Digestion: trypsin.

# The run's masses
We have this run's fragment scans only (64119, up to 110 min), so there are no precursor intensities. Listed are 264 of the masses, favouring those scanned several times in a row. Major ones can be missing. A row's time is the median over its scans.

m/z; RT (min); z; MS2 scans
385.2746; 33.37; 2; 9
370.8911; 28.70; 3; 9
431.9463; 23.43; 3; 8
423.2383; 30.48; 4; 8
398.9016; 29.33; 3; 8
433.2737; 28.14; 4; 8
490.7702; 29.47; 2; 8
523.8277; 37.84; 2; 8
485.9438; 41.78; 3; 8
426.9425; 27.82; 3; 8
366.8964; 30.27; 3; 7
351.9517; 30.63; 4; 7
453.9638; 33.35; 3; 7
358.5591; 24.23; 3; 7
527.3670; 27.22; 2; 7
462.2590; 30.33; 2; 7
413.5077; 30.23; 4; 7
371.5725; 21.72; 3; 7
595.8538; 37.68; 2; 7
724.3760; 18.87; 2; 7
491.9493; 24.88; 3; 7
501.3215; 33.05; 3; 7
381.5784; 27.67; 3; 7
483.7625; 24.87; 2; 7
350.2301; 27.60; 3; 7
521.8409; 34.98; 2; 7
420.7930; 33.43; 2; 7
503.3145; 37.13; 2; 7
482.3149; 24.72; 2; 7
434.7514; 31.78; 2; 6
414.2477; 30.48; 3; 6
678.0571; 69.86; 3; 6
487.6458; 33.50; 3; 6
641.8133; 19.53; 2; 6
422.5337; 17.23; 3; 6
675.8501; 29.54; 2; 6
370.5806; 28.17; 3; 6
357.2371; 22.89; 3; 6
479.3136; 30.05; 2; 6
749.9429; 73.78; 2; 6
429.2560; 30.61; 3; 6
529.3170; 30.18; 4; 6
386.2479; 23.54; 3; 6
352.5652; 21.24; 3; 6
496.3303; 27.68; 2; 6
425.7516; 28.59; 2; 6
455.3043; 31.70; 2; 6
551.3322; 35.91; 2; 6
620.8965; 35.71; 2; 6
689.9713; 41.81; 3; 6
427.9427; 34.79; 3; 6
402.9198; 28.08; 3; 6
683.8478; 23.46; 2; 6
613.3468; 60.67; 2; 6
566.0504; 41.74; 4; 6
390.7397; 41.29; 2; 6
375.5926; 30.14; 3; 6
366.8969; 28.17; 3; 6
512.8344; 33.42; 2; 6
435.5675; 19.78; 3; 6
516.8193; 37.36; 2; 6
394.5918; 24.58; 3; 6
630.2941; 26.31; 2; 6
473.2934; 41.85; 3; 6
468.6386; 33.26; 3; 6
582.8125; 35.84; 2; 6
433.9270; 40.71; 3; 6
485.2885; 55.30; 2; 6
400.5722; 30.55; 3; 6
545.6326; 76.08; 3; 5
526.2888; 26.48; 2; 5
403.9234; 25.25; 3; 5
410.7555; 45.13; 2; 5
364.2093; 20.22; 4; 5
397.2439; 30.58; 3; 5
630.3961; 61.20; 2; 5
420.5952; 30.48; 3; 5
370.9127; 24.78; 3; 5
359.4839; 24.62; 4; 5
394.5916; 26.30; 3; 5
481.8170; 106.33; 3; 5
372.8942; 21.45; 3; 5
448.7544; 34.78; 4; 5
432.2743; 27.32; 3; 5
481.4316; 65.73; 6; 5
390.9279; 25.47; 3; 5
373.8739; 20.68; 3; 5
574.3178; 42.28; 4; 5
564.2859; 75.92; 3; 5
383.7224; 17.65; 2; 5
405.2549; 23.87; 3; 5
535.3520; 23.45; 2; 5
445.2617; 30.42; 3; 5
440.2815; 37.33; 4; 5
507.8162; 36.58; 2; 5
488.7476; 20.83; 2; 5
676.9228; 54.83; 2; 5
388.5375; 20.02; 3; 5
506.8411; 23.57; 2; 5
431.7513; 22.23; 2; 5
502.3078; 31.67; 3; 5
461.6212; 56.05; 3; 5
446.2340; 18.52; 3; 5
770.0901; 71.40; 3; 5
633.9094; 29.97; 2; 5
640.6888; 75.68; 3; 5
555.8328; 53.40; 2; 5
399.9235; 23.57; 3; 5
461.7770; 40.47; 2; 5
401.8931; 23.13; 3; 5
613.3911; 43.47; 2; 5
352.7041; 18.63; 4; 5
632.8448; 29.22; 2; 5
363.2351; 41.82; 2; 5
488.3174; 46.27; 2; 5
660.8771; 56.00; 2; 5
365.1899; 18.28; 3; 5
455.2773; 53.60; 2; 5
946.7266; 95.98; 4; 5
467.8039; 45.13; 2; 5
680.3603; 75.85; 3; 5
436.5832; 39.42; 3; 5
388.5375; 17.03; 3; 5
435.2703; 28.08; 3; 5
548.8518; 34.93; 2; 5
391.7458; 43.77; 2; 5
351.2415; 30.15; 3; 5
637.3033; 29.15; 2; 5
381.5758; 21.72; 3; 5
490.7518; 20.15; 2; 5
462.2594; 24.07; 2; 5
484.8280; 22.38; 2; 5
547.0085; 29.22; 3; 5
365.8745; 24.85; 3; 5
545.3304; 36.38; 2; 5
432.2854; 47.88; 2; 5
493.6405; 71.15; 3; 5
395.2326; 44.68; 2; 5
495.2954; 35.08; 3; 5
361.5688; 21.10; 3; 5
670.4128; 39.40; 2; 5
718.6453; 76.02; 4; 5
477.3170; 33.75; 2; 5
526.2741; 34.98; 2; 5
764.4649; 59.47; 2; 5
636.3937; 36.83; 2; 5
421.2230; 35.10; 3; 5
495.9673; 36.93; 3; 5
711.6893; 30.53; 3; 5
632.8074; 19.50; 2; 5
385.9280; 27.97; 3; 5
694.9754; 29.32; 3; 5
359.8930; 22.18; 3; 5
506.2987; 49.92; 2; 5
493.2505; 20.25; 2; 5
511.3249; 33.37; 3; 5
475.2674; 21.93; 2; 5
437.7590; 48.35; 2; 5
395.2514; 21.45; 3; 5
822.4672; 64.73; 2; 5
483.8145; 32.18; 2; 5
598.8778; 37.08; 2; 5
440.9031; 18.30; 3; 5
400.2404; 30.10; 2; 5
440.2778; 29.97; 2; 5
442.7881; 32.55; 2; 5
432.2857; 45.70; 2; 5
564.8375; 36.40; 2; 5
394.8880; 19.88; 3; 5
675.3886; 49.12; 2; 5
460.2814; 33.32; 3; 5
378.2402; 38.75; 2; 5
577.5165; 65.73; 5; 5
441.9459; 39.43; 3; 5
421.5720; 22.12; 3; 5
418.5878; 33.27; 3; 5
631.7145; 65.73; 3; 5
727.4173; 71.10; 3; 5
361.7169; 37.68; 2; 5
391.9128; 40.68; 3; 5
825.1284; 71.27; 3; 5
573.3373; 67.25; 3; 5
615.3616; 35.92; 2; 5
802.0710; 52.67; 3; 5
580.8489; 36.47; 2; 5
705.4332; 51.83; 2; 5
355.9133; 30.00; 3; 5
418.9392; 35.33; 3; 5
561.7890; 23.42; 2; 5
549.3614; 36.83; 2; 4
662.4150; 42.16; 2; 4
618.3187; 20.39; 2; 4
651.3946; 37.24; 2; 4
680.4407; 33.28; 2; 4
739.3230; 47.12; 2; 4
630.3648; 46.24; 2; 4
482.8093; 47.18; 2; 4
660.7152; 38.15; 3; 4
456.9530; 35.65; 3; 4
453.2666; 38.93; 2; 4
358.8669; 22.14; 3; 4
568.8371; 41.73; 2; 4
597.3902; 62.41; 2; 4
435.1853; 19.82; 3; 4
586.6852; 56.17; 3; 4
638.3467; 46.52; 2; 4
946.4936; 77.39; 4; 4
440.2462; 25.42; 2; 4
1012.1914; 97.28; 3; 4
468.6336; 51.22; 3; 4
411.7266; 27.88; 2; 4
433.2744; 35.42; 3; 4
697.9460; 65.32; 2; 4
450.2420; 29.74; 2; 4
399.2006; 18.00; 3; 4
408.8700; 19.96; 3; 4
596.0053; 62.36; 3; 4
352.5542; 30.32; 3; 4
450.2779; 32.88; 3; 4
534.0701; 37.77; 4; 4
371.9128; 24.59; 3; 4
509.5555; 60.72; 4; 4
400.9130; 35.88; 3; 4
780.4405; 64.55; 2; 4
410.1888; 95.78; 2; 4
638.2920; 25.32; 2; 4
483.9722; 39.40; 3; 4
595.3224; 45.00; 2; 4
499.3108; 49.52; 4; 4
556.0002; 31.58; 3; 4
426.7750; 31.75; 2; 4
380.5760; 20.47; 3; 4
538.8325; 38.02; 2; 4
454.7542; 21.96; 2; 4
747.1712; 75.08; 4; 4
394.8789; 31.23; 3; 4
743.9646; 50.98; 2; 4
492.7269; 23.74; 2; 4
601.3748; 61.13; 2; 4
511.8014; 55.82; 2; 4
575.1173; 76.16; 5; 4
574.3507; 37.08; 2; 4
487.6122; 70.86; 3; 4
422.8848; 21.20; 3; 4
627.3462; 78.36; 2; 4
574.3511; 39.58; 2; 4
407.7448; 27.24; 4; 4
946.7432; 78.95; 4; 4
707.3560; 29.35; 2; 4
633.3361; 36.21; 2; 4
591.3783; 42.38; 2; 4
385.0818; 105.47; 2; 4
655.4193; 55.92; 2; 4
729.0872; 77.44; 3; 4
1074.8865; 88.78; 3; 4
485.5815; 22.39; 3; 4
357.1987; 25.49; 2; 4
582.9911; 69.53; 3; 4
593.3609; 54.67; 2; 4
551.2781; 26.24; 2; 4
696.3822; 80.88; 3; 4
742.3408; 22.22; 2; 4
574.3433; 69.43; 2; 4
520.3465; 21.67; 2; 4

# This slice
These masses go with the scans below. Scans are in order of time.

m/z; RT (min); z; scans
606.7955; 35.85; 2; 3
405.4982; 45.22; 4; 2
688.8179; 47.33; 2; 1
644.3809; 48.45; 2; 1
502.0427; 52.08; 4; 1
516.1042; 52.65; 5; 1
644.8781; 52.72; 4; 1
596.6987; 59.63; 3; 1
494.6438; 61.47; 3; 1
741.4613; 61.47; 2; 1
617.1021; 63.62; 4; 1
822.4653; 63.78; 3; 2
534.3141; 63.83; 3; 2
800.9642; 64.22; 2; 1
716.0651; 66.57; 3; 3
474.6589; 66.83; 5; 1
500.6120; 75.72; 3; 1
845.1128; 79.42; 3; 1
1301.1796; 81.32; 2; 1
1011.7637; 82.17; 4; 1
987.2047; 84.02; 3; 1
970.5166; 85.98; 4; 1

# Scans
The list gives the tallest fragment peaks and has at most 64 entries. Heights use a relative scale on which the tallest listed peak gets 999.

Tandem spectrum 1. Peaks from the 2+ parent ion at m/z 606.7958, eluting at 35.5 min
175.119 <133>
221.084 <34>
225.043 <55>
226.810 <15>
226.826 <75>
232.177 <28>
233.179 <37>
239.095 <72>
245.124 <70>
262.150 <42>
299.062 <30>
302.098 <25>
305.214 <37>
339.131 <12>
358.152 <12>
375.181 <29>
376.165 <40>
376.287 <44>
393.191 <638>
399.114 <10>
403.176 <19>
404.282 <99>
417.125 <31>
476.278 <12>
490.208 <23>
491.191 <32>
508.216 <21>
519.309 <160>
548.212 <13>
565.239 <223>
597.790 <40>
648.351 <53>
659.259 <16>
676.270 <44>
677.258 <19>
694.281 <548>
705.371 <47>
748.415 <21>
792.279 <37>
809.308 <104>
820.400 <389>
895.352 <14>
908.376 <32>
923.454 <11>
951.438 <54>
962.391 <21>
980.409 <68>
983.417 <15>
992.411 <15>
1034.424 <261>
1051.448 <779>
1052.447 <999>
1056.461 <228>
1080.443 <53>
Peak labels: y1 175.12, y2 262.15, y3 393.19, y4 508.22, y5 565.24, y6 694.28, y7 809.31, b1 404.28, b2 519.31, b3 648.35, b4 705.37, b5 820.40, b6 951.44, y2-NH3 245.12, y3-H2O 375.18, y3-NH3 376.17, y4-H2O 490.21, y4-NH3 491.19, y5-NH3 548.21, y6-H2O 676.27, y6-NH3 677.26, y6-NH3²⁺ 339.13, y7-NH3 792.28, a1 376.29, parent-H2O²⁺ 597.79, int(DEG) 302.10, int(DEGD) 417.13, intact tag 305.21
Rank 1: (tmtpro)-VDEGDMSR
Reliability: confident

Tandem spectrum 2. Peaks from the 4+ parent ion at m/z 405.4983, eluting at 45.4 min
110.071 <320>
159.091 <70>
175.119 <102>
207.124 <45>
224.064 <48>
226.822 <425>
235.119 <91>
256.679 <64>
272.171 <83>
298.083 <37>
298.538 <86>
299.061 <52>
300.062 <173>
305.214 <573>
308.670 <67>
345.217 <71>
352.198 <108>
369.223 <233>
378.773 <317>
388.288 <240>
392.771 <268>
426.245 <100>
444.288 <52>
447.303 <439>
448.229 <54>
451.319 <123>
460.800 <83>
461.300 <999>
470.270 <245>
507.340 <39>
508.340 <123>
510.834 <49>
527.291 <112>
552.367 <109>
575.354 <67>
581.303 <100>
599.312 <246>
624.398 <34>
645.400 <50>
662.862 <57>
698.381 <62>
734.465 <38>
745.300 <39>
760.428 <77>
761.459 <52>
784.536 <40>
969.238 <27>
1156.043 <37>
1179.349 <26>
Peak labels: y1 175.12, y2 272.17, y3 369.22, y4 470.27, y5 599.31, y6 698.38, b4 784.54, b4²⁺ 392.77, b5²⁺ 461.30, b6²⁺ 510.83, b7²⁺ 575.35, y3-NH3 352.20, y5-H2O 581.30, imm H 110.07, intact tag 305.21
Rank 1: (tmtpro)-RPLLHVETPPR
Reliability: confident

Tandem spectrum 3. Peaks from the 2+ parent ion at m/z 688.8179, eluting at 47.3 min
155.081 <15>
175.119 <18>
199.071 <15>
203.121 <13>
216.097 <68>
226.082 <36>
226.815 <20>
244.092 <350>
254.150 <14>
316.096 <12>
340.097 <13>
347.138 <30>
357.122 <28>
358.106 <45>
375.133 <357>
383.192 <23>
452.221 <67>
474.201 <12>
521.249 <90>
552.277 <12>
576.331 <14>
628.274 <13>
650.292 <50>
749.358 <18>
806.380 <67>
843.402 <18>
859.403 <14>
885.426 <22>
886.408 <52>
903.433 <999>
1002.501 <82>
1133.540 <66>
Peak labels: y1 175.12, y5 521.25, y6 650.29, y7 749.36, y8 806.38, y9 903.43, y9²⁺ 452.22, y10 1002.50, y11 1133.54, b2 244.09, b3 375.13, b4 474.20, b6 628.27, y9-H2O 885.43, y9-NH3 886.41, b2-H2O 226.08, b3-H2O 357.12, b3-NH3 358.11, a2 216.10, a3 347.14, int(PG) 155.08, int(VPG) 254.15, int(PGVE) 383.19
Rank 1: NEMVPGVEGGMTR
Reliability: confident

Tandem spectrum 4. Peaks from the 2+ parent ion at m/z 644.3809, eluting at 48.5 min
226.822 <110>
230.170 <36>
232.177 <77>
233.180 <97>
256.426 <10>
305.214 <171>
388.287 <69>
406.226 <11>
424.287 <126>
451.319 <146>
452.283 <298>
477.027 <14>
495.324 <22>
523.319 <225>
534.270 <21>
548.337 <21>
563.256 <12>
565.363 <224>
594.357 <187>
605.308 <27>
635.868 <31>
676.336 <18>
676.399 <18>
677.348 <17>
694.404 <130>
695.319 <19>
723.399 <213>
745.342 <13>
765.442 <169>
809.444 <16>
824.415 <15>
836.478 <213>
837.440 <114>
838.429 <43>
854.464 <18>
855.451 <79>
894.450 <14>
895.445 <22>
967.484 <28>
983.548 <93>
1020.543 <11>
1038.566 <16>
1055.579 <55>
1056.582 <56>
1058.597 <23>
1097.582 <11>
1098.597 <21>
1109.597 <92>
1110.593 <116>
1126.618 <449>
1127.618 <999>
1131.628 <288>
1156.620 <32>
Peak labels: y1 451.32, y4 694.40, y5 765.44, y6 836.48, b1 452.28, b2 523.32, b3 594.36, b6 837.44, y4-H2O 676.40, a1 424.29, a2 495.32, a6 809.44, parent-NH3²⁺ 635.87, intact tag 305.21
Rank 1: (tmtpro)-FAADAGK(tmtpro)
Reliability: probable

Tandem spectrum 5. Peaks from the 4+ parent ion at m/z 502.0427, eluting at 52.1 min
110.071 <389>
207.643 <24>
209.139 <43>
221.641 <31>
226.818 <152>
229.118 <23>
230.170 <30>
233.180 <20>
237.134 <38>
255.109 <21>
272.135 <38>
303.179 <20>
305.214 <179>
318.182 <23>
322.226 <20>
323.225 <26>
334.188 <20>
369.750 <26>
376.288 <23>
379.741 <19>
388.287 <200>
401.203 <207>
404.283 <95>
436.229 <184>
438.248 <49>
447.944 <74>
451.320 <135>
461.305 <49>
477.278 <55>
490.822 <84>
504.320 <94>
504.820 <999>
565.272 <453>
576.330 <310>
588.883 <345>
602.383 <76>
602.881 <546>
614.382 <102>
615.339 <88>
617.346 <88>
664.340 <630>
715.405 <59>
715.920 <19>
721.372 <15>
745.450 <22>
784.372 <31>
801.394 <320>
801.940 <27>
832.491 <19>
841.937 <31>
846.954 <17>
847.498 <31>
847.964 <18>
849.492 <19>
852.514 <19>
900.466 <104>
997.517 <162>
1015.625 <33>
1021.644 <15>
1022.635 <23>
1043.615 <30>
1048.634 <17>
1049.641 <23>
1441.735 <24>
Peak labels: y3 436.23, y4 565.27, y5 664.34, y6 801.39, y6²⁺ 401.20, y7 900.47, y8 997.52, y9²⁺ 715.41, y9³⁺ 477.28, b1 404.28, b2 461.31, b3 576.33, b4²⁺ 504.82, b6²⁺ 602.88, b7³⁺ 447.94, y2-NH3 272.14, y6-NH3 784.37, a1 376.29, int(VH-CO) 209.14, int(VE) 229.12, int(VH) 237.13, int(PVH) 334.19, imm H 110.07, intact tag 305.21
Rank 1: (tmtpro)-VGDK(tmtpro)PVHVEFNR
Reliability: confident

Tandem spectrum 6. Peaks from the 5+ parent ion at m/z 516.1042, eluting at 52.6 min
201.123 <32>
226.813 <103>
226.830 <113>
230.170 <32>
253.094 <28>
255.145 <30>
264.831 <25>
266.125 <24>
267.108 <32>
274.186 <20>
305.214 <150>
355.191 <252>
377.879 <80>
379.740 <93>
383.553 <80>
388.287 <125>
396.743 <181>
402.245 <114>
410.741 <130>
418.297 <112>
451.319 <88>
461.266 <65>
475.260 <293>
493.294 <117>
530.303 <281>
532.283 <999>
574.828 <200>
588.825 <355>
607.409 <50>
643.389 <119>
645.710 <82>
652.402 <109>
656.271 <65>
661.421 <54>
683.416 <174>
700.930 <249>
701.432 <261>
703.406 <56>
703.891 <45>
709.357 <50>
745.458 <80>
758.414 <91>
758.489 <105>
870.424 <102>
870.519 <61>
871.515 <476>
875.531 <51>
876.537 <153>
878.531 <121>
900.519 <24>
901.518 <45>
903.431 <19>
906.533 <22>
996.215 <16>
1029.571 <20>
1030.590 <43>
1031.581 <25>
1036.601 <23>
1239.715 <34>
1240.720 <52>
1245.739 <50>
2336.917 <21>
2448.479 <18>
Peak labels: y2 274.19, y3 402.25, y4 530.30, y5 643.39, y6 758.41, y8²⁺ 652.40, y9²⁺ 700.93, b1 418.30, b3 683.42, b4²⁺ 410.74, b5²⁺ 475.26, b6²⁺ 532.28, b6³⁺ 355.19, b7²⁺ 588.83, int(HQ) 266.13, int(HE) 267.11, int(LK(tmtpro)D) 661.42, intact tag 305.21, y9²⁺ isotope 701.43
Rank 1: (tmtpro)-IHQHENIPLK(tmtpro)DIQQVR
Reliability: confident

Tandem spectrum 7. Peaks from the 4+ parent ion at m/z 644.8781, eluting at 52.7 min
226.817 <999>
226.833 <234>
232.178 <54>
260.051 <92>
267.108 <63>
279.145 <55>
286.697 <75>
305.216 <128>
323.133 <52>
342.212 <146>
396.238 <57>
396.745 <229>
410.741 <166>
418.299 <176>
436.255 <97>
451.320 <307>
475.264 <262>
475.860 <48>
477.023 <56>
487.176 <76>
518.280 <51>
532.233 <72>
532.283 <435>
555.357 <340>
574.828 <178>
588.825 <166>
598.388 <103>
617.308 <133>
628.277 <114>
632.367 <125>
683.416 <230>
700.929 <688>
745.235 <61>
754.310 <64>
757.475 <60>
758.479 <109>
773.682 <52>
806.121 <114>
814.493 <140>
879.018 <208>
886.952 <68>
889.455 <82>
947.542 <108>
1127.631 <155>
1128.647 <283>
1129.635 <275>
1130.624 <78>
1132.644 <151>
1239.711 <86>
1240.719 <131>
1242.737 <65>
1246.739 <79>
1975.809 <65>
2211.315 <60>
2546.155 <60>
Same neutral mass as scan 6, in a different charge state and at about the same time. Shared peaks include scan 6's b1, b3, b4²⁺, b5²⁺, b6²⁺, b7²⁺ and y9²⁺.
Peak labels: y9²⁺ 700.93, y10²⁺ 757.48, y11²⁺ 814.49, y12²⁺ 879.02, y13²⁺ 947.54, b1 418.30, b2 555.36, b3 683.42, b3²⁺ 342.21, b4²⁺ 410.74, b5²⁺ 475.26, b6²⁺ 532.28, b7²⁺ 588.83, intact tag 305.22
Rank 1: (tmtpro)-IHQHENIPLK(tmtpro)DIQQVR
Reliability: probable

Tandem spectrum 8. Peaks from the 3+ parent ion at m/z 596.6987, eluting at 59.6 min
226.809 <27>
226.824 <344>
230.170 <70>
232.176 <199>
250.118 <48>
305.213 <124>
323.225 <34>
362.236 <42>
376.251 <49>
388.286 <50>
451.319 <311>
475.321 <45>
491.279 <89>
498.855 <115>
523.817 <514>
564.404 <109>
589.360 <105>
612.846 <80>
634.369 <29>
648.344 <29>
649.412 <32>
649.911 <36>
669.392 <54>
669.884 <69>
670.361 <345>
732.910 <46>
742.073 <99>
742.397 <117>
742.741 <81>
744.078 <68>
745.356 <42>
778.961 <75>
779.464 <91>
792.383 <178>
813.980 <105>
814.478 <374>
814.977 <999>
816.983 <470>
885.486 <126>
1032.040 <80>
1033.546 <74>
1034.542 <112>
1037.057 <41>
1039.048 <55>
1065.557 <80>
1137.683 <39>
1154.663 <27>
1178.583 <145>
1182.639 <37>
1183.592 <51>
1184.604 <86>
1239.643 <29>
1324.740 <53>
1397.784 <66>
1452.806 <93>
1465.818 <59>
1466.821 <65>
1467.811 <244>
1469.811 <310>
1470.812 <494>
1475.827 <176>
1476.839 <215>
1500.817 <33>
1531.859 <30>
Peak labels: y1 451.32, y2 564.40, y3²⁺ 498.86, y5²⁺ 649.41, b1 362.24, b2 491.28, b4 792.38, b5²⁺ 612.85, b6²⁺ 669.39, intact tag 305.21, y5²⁺ isotope 649.91
Rank 1: (tmtpro)-GEWDK(tmtpro)IK(tmtpro)
Reliability: probable

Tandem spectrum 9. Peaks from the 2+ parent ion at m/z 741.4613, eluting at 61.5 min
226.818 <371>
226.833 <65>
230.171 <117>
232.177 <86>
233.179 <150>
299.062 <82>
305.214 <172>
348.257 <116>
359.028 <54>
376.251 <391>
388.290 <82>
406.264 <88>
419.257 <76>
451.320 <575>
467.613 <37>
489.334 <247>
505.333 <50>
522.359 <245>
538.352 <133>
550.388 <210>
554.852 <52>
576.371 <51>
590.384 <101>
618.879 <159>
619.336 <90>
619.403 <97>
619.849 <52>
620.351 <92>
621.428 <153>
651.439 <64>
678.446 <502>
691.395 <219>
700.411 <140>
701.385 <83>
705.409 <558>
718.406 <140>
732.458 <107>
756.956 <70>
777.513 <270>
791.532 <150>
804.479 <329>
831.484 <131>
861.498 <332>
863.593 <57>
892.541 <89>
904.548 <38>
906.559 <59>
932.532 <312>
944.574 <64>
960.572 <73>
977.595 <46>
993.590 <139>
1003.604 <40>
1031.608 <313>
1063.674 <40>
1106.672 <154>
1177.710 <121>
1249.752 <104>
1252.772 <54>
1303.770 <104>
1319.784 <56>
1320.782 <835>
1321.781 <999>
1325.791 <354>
Peak labels: y1 451.32, y2 550.39, y3 621.43, y4 678.45, y5 777.51, y6 892.54, y7 993.59, y8 1106.67, b1 376.25, b2 489.33, b3 590.38, b4 705.41, b5 804.48, b6 861.50, b7 932.53, b8 1031.61, a1 348.26, a8 1003.60, parent-H2O²⁺ 732.46, intact tag 305.21
Rank 1: (tmtpro)-ALTDVGAVK(tmtpro)
Reliability: confident

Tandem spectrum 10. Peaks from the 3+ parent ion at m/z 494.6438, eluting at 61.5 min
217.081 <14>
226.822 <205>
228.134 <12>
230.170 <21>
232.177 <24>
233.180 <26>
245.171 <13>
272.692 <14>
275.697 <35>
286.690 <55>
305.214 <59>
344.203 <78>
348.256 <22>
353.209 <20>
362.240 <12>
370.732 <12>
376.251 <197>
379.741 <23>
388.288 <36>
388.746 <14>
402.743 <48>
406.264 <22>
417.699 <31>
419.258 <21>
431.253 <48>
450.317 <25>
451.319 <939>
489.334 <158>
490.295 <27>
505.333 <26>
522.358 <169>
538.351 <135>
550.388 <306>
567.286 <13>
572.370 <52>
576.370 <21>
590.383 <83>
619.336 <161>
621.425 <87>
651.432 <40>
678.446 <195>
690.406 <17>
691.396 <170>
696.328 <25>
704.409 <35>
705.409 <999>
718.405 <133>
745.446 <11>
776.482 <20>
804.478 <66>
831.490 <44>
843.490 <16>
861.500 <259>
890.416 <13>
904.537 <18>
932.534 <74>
The same neutral mass as scan 9, at another charge and at about the same time. Recurring here: scan 9's b4, b5, b6, b7, y1, y2, y3 and y4.
Peak labels: y1 451.32, y2 550.39, y2²⁺ 275.70, y3 621.43, y4 678.45, b1 376.25, b2 489.33, b3 590.38, b4 705.41, b5 804.48, b6 861.50, b7 932.53, b3-H2O 572.37, b6-H2O 843.49, a1 348.26, a5 776.48, a7 904.54, int(TD) 217.08, int(VGA) 228.13, intact tag 305.21
Rank 1: (tmtpro)-ALTDVGAVK(tmtpro)
Reliability: confident

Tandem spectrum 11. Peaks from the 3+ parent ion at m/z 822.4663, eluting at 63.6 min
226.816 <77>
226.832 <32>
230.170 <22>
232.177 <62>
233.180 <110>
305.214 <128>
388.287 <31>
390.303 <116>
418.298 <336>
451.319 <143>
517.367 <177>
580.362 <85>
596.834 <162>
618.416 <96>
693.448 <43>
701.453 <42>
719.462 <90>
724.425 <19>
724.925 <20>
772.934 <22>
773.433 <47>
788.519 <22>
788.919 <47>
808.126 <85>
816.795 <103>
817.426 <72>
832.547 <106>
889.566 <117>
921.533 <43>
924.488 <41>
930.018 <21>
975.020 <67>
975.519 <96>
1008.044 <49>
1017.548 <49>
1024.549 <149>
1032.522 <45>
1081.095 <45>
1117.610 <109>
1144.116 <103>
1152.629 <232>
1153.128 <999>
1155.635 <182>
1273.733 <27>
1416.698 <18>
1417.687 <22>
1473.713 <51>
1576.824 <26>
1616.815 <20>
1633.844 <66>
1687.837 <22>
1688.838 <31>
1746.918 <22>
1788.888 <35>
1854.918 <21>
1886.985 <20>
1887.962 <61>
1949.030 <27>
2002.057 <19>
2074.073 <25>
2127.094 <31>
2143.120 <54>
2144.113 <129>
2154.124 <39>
Peak labels: y1 451.32, y2 580.36, y3 693.45, y5 921.53, y7²⁺ 596.83, y11 1576.82, y11²⁺ 788.92, y12 1633.84, y12²⁺ 817.43, y13 1746.92, y14²⁺ 924.49, y15 1949.03, y15²⁺ 975.02, y16²⁺ 1024.55, b1 418.30, b2 517.37, b3 618.42, b4 719.46, b5 832.55, b6 889.57, b10 1273.73, b12²⁺ 772.93, b16²⁺ 1008.04, y12-NH3 1616.82, b4-H2O 701.45, a1 390.30, parent-NH3³⁺ 816.80, intact tag 305.21, y15²⁺ isotope 975.52
Rank 1: (tmtpro)-IVTTLGPATDRDNNLEK(tmtpro)
Reliability: confident

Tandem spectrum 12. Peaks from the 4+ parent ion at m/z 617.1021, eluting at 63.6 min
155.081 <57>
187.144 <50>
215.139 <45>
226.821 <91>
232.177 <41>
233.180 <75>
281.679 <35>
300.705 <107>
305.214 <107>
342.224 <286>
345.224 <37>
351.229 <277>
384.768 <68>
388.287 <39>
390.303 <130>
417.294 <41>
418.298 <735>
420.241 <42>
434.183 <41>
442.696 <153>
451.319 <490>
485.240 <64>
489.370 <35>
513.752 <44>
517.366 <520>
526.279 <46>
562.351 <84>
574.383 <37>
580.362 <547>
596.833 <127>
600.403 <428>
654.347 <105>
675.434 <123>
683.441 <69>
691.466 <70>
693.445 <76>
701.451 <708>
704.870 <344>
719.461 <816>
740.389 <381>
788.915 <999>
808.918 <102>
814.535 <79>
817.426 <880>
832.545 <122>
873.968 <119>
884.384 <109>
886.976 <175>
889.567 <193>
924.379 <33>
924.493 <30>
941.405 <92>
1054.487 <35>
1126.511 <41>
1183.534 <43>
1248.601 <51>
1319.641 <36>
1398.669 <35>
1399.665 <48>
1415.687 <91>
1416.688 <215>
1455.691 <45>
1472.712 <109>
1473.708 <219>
The same neutral mass as scan 11, at another charge and at about the same time. Recurring here: that scan's b6, y1, y2, y3, y7²⁺, y11²⁺, y12²⁺ and y14²⁺.
Peak labels: y1 451.32, y2 580.36, y3 693.45, y7²⁺ 596.83, y8²⁺ 654.35, y9²⁺ 704.87, y10²⁺ 740.39, y11²⁺ 788.92, y11³⁺ 526.28, y12²⁺ 817.43, y13²⁺ 873.97, y14²⁺ 924.49, b1 418.30, b2 517.37, b4 719.46, b5 832.55, b6 889.57, b14²⁺ 886.98, y2-H2O 562.35, y2-H2O²⁺ 281.68, y3-H2O 675.43, y12-NH3²⁺ 808.92, b3-H2O 600.40, b4-H2O 701.45, b5-H2O 814.54, a1 390.30, a2 489.37, a4 691.47, int(GP) 155.08, int(TL-CO) 187.14, int(TL) 215.14, intact tag 305.21
Rank 1: (tmtpro)-IVTTLGPATDRDNNLEK(tmtpro)
Reliability: confident

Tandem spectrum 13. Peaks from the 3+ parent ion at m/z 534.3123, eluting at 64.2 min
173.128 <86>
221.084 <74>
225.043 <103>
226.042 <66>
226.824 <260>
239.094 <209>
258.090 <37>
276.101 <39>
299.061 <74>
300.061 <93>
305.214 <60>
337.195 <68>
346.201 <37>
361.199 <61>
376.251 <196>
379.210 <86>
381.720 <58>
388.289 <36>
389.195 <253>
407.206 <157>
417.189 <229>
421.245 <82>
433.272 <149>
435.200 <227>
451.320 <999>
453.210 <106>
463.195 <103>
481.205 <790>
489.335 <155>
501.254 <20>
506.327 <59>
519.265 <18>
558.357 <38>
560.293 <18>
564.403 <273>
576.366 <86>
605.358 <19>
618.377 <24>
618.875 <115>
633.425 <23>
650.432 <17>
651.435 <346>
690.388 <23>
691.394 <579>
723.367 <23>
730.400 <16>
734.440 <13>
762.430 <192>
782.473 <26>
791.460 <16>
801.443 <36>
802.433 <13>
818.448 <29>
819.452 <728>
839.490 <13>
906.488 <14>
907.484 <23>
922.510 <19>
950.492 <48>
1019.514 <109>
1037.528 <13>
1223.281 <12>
Peak labels: y1 451.32, y2 564.40, y3 651.44, y4 782.47, y5 839.49, b1 376.25, b2 489.34, b3 576.37, b4 691.39, b5 762.43, b6 819.45, b7 950.49, b8 1037.53, y3-H2O 633.43, b3-H2O 558.36, b6-H2O 801.44, b8-H2O 1019.51, a5 734.44, a6 791.46, int(GMS-H2O) 258.09, int(GMS) 276.10, intact tag 305.21
Rank 1: (tmtpro)-ALSDAGMSIK(tmtpro)
Reliability: confident

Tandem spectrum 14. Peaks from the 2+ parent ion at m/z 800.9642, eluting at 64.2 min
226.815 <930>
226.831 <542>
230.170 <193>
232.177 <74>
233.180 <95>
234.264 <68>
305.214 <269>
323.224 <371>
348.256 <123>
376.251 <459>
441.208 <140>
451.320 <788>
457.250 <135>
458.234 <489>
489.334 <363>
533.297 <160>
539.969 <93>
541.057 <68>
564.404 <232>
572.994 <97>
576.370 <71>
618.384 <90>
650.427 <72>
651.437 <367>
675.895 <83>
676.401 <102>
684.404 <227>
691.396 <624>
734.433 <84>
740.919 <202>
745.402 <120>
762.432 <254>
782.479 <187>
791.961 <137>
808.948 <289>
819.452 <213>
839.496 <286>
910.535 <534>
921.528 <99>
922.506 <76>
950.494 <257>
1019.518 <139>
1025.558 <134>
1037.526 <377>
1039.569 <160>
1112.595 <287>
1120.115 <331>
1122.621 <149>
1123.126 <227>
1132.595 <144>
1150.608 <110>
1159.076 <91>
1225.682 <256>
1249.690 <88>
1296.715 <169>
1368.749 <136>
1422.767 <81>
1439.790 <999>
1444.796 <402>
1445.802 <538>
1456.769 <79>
Same neutral mass as scan 13, in a different charge state and at about the same time. Shared peaks include scan 13's b6, b7, b8, y1, y2, y3, y4 and y5.
Peak labels: y1 451.32, y2 564.40, y3 651.44, y4 782.48, y5 839.50, y6 910.54, y7 1025.56, y8 1112.60, y9 1225.68, b1 376.25, b2 489.33, b3 576.37, b4 691.40, b5 762.43, b6 819.45, b7 950.49, b8 1037.53, b9 1150.61, b8-H2O 1019.52, b9-H2O 1132.60, a1 348.26, a5 734.43, a9 1122.62, parent-H2O²⁺ 791.96, intact tag 305.21
Rank 1: (tmtpro)-ALSDAGMSIK(tmtpro)
Reliability: confident

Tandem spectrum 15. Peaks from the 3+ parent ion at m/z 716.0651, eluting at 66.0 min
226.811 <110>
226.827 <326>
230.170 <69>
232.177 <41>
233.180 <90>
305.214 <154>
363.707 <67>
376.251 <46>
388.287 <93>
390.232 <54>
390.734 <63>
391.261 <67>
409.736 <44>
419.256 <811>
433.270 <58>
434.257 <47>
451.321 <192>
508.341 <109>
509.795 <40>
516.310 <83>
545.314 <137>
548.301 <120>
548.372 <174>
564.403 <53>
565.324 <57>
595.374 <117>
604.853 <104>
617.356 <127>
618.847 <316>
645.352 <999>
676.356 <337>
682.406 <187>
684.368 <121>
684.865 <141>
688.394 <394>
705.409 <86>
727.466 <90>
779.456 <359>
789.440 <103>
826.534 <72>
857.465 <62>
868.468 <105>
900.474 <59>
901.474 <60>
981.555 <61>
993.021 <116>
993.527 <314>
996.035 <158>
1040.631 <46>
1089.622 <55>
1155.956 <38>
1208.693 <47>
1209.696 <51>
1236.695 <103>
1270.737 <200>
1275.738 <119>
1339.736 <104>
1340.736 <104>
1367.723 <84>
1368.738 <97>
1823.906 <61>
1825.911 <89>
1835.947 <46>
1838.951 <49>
Peak labels: y1 451.32, y2 508.34, y3 595.37, y4 682.41, y5 779.46, y5²⁺ 390.23, b1 434.26, b4²⁺ 409.74, b6²⁺ 509.80, b7 1089.62, b7²⁺ 545.31, b8 1236.70, b8²⁺ 618.85, b9 1367.72, b9²⁺ 684.37, a8 1208.69, a9 1339.74, intact tag 305.21, b9²⁺ isotope 684.87, a8 isotope 1209.70, a9 isotope 1340.74
Rank 1: (tmtpro)-ELRDTVAFMPSSGK(tmtpro)
Reliability: confident
Looks chimeric with: (tmtpro)-SVDVYLK(tmtpro), 2+, precursor 716.44. Ions: y2 564.40, b4 705.41, y3 727.47, y4 826.53, b5 868.47, b6 981.56, y6 1040.63

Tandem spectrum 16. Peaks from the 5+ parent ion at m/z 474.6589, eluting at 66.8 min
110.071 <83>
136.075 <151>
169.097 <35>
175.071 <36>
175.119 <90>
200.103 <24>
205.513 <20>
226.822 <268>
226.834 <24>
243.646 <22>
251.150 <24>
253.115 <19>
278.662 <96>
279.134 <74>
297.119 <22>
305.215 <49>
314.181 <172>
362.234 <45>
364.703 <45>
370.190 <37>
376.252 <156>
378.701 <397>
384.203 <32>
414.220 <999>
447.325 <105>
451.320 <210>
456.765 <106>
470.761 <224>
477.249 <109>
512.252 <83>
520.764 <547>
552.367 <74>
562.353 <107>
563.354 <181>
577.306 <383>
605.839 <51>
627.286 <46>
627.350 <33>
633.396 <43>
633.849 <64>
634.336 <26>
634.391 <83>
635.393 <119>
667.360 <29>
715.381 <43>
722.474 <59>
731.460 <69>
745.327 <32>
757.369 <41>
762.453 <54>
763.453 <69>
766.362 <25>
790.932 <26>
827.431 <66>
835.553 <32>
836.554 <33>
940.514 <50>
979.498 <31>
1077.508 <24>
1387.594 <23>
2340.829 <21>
Peak labels: y1 175.12, y4 512.25, y5 627.29, y8²⁺ 477.25, y9²⁺ 520.76, y10²⁺ 577.31, y11²⁺ 633.85, y12²⁺ 715.38, b2²⁺ 278.66, b3 627.35, b3²⁺ 314.18, b4²⁺ 378.70, b5 827.43, b5²⁺ 414.22, b6 940.51, b6²⁺ 470.76, y6-NH3 766.36, b4-NH3²⁺ 370.19, imm H 110.07, imm Y 136.08, intact tag 305.22
Rank 1: (tmtpro)-HNAEALYILSGIRDEAHR
Reliability: confident

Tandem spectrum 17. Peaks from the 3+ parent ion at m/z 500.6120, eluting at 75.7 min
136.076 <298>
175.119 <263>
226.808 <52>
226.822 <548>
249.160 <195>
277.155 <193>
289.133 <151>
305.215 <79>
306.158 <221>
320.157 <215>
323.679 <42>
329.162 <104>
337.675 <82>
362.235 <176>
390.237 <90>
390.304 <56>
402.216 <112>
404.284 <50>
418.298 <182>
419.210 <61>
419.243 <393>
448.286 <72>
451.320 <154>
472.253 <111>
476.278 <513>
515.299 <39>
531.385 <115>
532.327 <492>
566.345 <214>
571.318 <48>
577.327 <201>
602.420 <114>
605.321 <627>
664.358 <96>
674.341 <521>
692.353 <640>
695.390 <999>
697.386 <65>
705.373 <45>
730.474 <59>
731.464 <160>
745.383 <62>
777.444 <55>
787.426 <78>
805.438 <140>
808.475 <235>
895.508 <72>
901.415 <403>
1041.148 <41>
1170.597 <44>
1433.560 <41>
Peak labels: y1 175.12, y2 306.16, y3 419.24, y4 532.33, y5 695.39, y6 808.48, y7 895.51, b1 362.24, b2 476.28, b3 605.32, b4 692.35, b5 805.44, y2-NH3 289.13, y3-NH3 402.22, y4-NH3 515.30, b4-H2O 674.34, b5-H2O 787.43, a2 448.29, a3 577.33, a4 664.36, a5 777.44, int(IY-CO) 249.16, int(IY) 277.16, int(IYL) 390.24, imm Y 136.08, intact tag 305.22
Rank 1: (tmtpro)-GNESIYLLMR
Reliability: confident

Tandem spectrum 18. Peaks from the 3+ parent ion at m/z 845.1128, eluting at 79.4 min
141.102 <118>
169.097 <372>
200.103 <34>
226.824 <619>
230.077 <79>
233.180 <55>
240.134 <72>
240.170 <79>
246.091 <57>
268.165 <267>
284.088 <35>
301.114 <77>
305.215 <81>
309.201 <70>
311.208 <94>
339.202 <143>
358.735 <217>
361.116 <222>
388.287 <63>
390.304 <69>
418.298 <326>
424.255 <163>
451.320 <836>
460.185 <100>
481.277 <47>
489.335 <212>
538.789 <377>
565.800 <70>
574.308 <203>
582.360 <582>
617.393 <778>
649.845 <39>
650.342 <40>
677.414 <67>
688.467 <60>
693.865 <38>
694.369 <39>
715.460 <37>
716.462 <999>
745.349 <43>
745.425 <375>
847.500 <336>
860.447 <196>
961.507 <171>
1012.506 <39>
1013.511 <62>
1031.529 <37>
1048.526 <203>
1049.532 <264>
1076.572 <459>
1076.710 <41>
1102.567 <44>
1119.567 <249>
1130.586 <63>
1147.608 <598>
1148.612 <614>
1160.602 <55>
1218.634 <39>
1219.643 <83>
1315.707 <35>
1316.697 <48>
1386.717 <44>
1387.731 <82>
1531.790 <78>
Peak labels: y1 451.32, y2 582.36, y3 745.43, y4 860.45, y6 1048.53, y7 1119.57, y8 1218.63, y10 1386.72, y10²⁺ 693.87, b1 418.30, b2 489.34, b3 617.39, b4 716.46, b5 847.50, b7 1076.57, b8 1147.61, b10 1315.71, b8-NH3 1130.59, a1 390.30, a4 688.47, int(AP-CO) 141.10, int(AP) 169.10, int(AQ) 200.10, int(ND) 230.08, int(APA) 240.13, int(MN) 246.09, int(PAV) 268.17, int(NDA) 301.11, int(APAV) 339.20, int(MND) 361.12, int(VMND) 460.19, intact tag 305.22, y10²⁺ isotope 694.37, y6 isotope 1049.53, b8 isotope 1148.61
Rank 1: (tmtpro)-IAQVMNDAPAVASTDYMK(tmtpro)
Reliability: confident

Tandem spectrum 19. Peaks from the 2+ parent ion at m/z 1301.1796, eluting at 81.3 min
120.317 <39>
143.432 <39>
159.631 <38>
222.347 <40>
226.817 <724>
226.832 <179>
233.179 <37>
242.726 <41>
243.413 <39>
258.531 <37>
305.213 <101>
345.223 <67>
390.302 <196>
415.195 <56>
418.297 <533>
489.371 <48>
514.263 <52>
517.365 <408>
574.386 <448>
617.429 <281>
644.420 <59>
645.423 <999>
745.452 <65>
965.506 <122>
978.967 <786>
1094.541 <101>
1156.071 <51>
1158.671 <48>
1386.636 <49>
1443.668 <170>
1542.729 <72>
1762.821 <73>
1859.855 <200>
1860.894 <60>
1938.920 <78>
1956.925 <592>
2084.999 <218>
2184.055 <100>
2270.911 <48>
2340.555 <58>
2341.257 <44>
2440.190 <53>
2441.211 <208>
Peak labels: y3 345.22, y9 965.51, y10 1094.54, y12 1386.64, y13 1443.67, y14 1542.73, y16 1762.82, y18 1956.93, y18²⁺ 978.97, y20 2085.00, y21 2184.06, b1 418.30, b2 517.37, b3 574.39, b4 645.42, b9 1158.67, y18-H2O 1938.92, a1 390.30, a2 489.37, a4 617.43, int(PPGY) 415.20, int(PPGYV) 514.26, intact tag 305.21
Rank 1: (tmtpro)-LVGAPPGYVGYEEGGYLTEAVR
Reliability: confident

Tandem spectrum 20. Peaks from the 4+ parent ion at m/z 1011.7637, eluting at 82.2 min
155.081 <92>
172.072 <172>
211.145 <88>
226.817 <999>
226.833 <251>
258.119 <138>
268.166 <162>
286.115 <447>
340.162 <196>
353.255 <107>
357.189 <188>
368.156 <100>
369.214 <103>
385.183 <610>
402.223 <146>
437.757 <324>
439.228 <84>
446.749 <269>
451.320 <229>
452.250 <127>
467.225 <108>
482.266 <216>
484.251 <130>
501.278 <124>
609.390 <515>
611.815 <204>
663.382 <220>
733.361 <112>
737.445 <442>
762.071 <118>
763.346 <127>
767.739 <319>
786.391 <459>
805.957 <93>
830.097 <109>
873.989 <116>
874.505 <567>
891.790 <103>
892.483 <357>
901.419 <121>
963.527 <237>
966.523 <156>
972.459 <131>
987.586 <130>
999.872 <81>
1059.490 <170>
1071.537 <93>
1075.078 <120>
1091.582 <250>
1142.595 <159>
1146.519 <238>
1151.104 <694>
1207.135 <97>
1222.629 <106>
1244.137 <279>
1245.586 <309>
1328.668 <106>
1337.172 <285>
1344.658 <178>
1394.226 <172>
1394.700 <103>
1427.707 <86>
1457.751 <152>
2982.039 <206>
Peak labels: y1 451.32, y3 609.39, y4 737.45, y5 874.51, y5²⁺ 437.76, y6 987.59, y12²⁺ 873.99, y14²⁺ 966.52, y18²⁺ 1151.10, y18³⁺ 767.74, y20²⁺ 1244.14, y21²⁺ 1337.17, y21³⁺ 891.79, b2 172.07, b3 286.12, b4 385.18, b5 484.25, y18-NH3²⁺ 1142.60, y21-NH3²⁺ 1328.67, b4-NH3 368.16, b5-NH3 467.23, a3 258.12, a4 357.19, int(GP) 155.08, int(PI) 211.15, int(GPI) 268.17, int(TGPI) 369.21
Rank 1: NGNVVDYQTGPIIWGEPGTNGQHAFYQLIHQGTK(tmtpro)
Reliability: probable

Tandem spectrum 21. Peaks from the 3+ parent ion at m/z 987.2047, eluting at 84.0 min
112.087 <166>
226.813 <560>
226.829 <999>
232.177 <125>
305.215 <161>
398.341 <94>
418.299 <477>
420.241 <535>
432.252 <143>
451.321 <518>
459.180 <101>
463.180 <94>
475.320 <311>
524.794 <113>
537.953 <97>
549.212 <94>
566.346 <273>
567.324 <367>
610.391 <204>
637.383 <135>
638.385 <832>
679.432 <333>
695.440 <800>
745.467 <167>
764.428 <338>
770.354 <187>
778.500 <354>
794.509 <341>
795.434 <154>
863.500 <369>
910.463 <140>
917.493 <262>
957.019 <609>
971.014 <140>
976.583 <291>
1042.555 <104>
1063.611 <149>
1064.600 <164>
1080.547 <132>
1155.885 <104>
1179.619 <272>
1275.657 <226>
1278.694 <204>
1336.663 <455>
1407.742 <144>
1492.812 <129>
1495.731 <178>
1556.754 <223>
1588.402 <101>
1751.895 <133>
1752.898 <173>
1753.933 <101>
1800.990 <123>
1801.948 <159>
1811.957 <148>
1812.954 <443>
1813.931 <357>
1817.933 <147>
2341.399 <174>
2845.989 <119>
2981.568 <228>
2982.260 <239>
Peak labels: y1 451.32, y2 566.35, y3 679.43, y4 778.50, b4 764.43, b5 863.50, b6 976.58, b7 1063.61, b11 1492.81, b13 1752.90, intact tag 305.22
Rank 1: (tmtpro)-MVTQVISTVNDPYSDQVVIDK(tmtpro)
Reliability: confident
Looks chimeric with: (tmtpro)-DPATLDYVVPFK(tmtpro), 2+, precursor 987.07. Ions: y3 695.44, y4 794.51, b6 917.49, b7 1080.55, b8 1179.62, b9 1278.69

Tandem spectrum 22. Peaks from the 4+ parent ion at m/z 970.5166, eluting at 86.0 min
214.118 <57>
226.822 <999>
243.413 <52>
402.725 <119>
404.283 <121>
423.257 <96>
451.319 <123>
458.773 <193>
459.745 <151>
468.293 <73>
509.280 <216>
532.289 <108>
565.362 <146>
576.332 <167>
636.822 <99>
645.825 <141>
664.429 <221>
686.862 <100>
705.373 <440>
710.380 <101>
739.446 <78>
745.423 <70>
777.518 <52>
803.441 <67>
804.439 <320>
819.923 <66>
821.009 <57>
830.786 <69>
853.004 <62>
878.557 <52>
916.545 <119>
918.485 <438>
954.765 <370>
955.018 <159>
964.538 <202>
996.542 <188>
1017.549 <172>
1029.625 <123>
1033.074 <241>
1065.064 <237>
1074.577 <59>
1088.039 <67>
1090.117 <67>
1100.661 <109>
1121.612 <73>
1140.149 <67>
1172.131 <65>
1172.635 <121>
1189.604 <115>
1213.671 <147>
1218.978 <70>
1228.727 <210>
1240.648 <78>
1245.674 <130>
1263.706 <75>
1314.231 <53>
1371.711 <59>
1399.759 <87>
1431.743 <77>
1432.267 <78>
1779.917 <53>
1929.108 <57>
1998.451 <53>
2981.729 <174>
Peak labels: y4 532.29, y7 803.44, y12²⁺ 853.00, y15²⁺ 996.54, y16²⁺ 1065.06, y16³⁺ 710.38, y17²⁺ 1121.61, y18²⁺ 1172.13, y19²⁺ 1245.67, y19³⁺ 830.79, y23²⁺ 1431.74, b1 404.28, b3 576.33, b4 705.37, b5 804.44, b6 918.49, b7 1017.55, b8 1074.58, b9 1189.60, b18²⁺ 1088.04, y4-CH4SO 468.29, y7-CH4SO 739.45, y12-CH4SO²⁺ 821.01, y15-CH4SO²⁺ 964.54, y16-CH4SO²⁺ 1033.07, y19-CH4SO²⁺ 1213.67, y23-CH4SO²⁺ 1399.76, b11-H2O 1371.71, y18²⁺ isotope 1172.64
Rank 1: (tmtpro)-VGDEVNVGDTVFTLHGDDK(tmtpro)DLLQSALPM(ox)LR
Reliability: confident
Looks chimeric with: (tmtpro)-VLAEQALAQPTTDELM(ox)TLVNK(tmtpro), 3+, precursor 970.54. Ions: y1 451.32, y2 565.36, y3 664.43, y4 777.52, y5 878.56, b6 916.55, b7 1029.63, b8 1100.66, b9 1228.73

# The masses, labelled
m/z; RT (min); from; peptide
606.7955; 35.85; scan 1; (tmtpro)-VDEGDMSR
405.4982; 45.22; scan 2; (tmtpro)-RPLLHVETPPR
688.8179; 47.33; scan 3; NEMVPGVEGGMTR
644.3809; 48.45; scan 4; (tmtpro)-FAADAGK(tmtpro)
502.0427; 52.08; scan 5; (tmtpro)-VGDK(tmtpro)PVHVEFNR
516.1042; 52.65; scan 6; (tmtpro)-IHQHENIPLK(tmtpro)DIQQVR
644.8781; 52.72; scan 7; (tmtpro)-IHQHENIPLK(tmtpro)DIQQVR
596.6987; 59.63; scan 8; (tmtpro)-GEWDK(tmtpro)IK(tmtpro)
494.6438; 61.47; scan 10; (tmtpro)-ALTDVGAVK(tmtpro)
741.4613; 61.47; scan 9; (tmtpro)-ALTDVGAVK(tmtpro)
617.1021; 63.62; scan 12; (tmtpro)-IVTTLGPATDRDNNLEK(tmtpro)
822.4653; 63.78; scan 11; (tmtpro)-IVTTLGPATDRDNNLEK(tmtpro)
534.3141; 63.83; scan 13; (tmtpro)-ALSDAGMSIK(tmtpro)
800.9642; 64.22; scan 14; (tmtpro)-ALSDAGMSIK(tmtpro)
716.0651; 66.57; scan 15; (tmtpro)-ELRDTVAFMPSSGK(tmtpro)
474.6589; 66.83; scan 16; (tmtpro)-HNAEALYILSGIRDEAHR
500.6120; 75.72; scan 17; (tmtpro)-GNESIYLLMR
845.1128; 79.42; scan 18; (tmtpro)-IAQVMNDAPAVASTDYMK(tmtpro)
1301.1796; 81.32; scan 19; (tmtpro)-LVGAPPGYVGYEEGGYLTEAVR
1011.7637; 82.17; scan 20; NGNVVDYQTGPIIWGEPGTNGQHAFYQLIHQGTK(tmtpro)
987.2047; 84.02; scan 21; (tmtpro)-MVTQVISTVNDPYSDQVVIDK(tmtpro)
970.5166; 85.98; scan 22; (tmtpro)-VGDEVNVGDTVFTLHGDDK(tmtpro)DLLQSALPM(ox)LR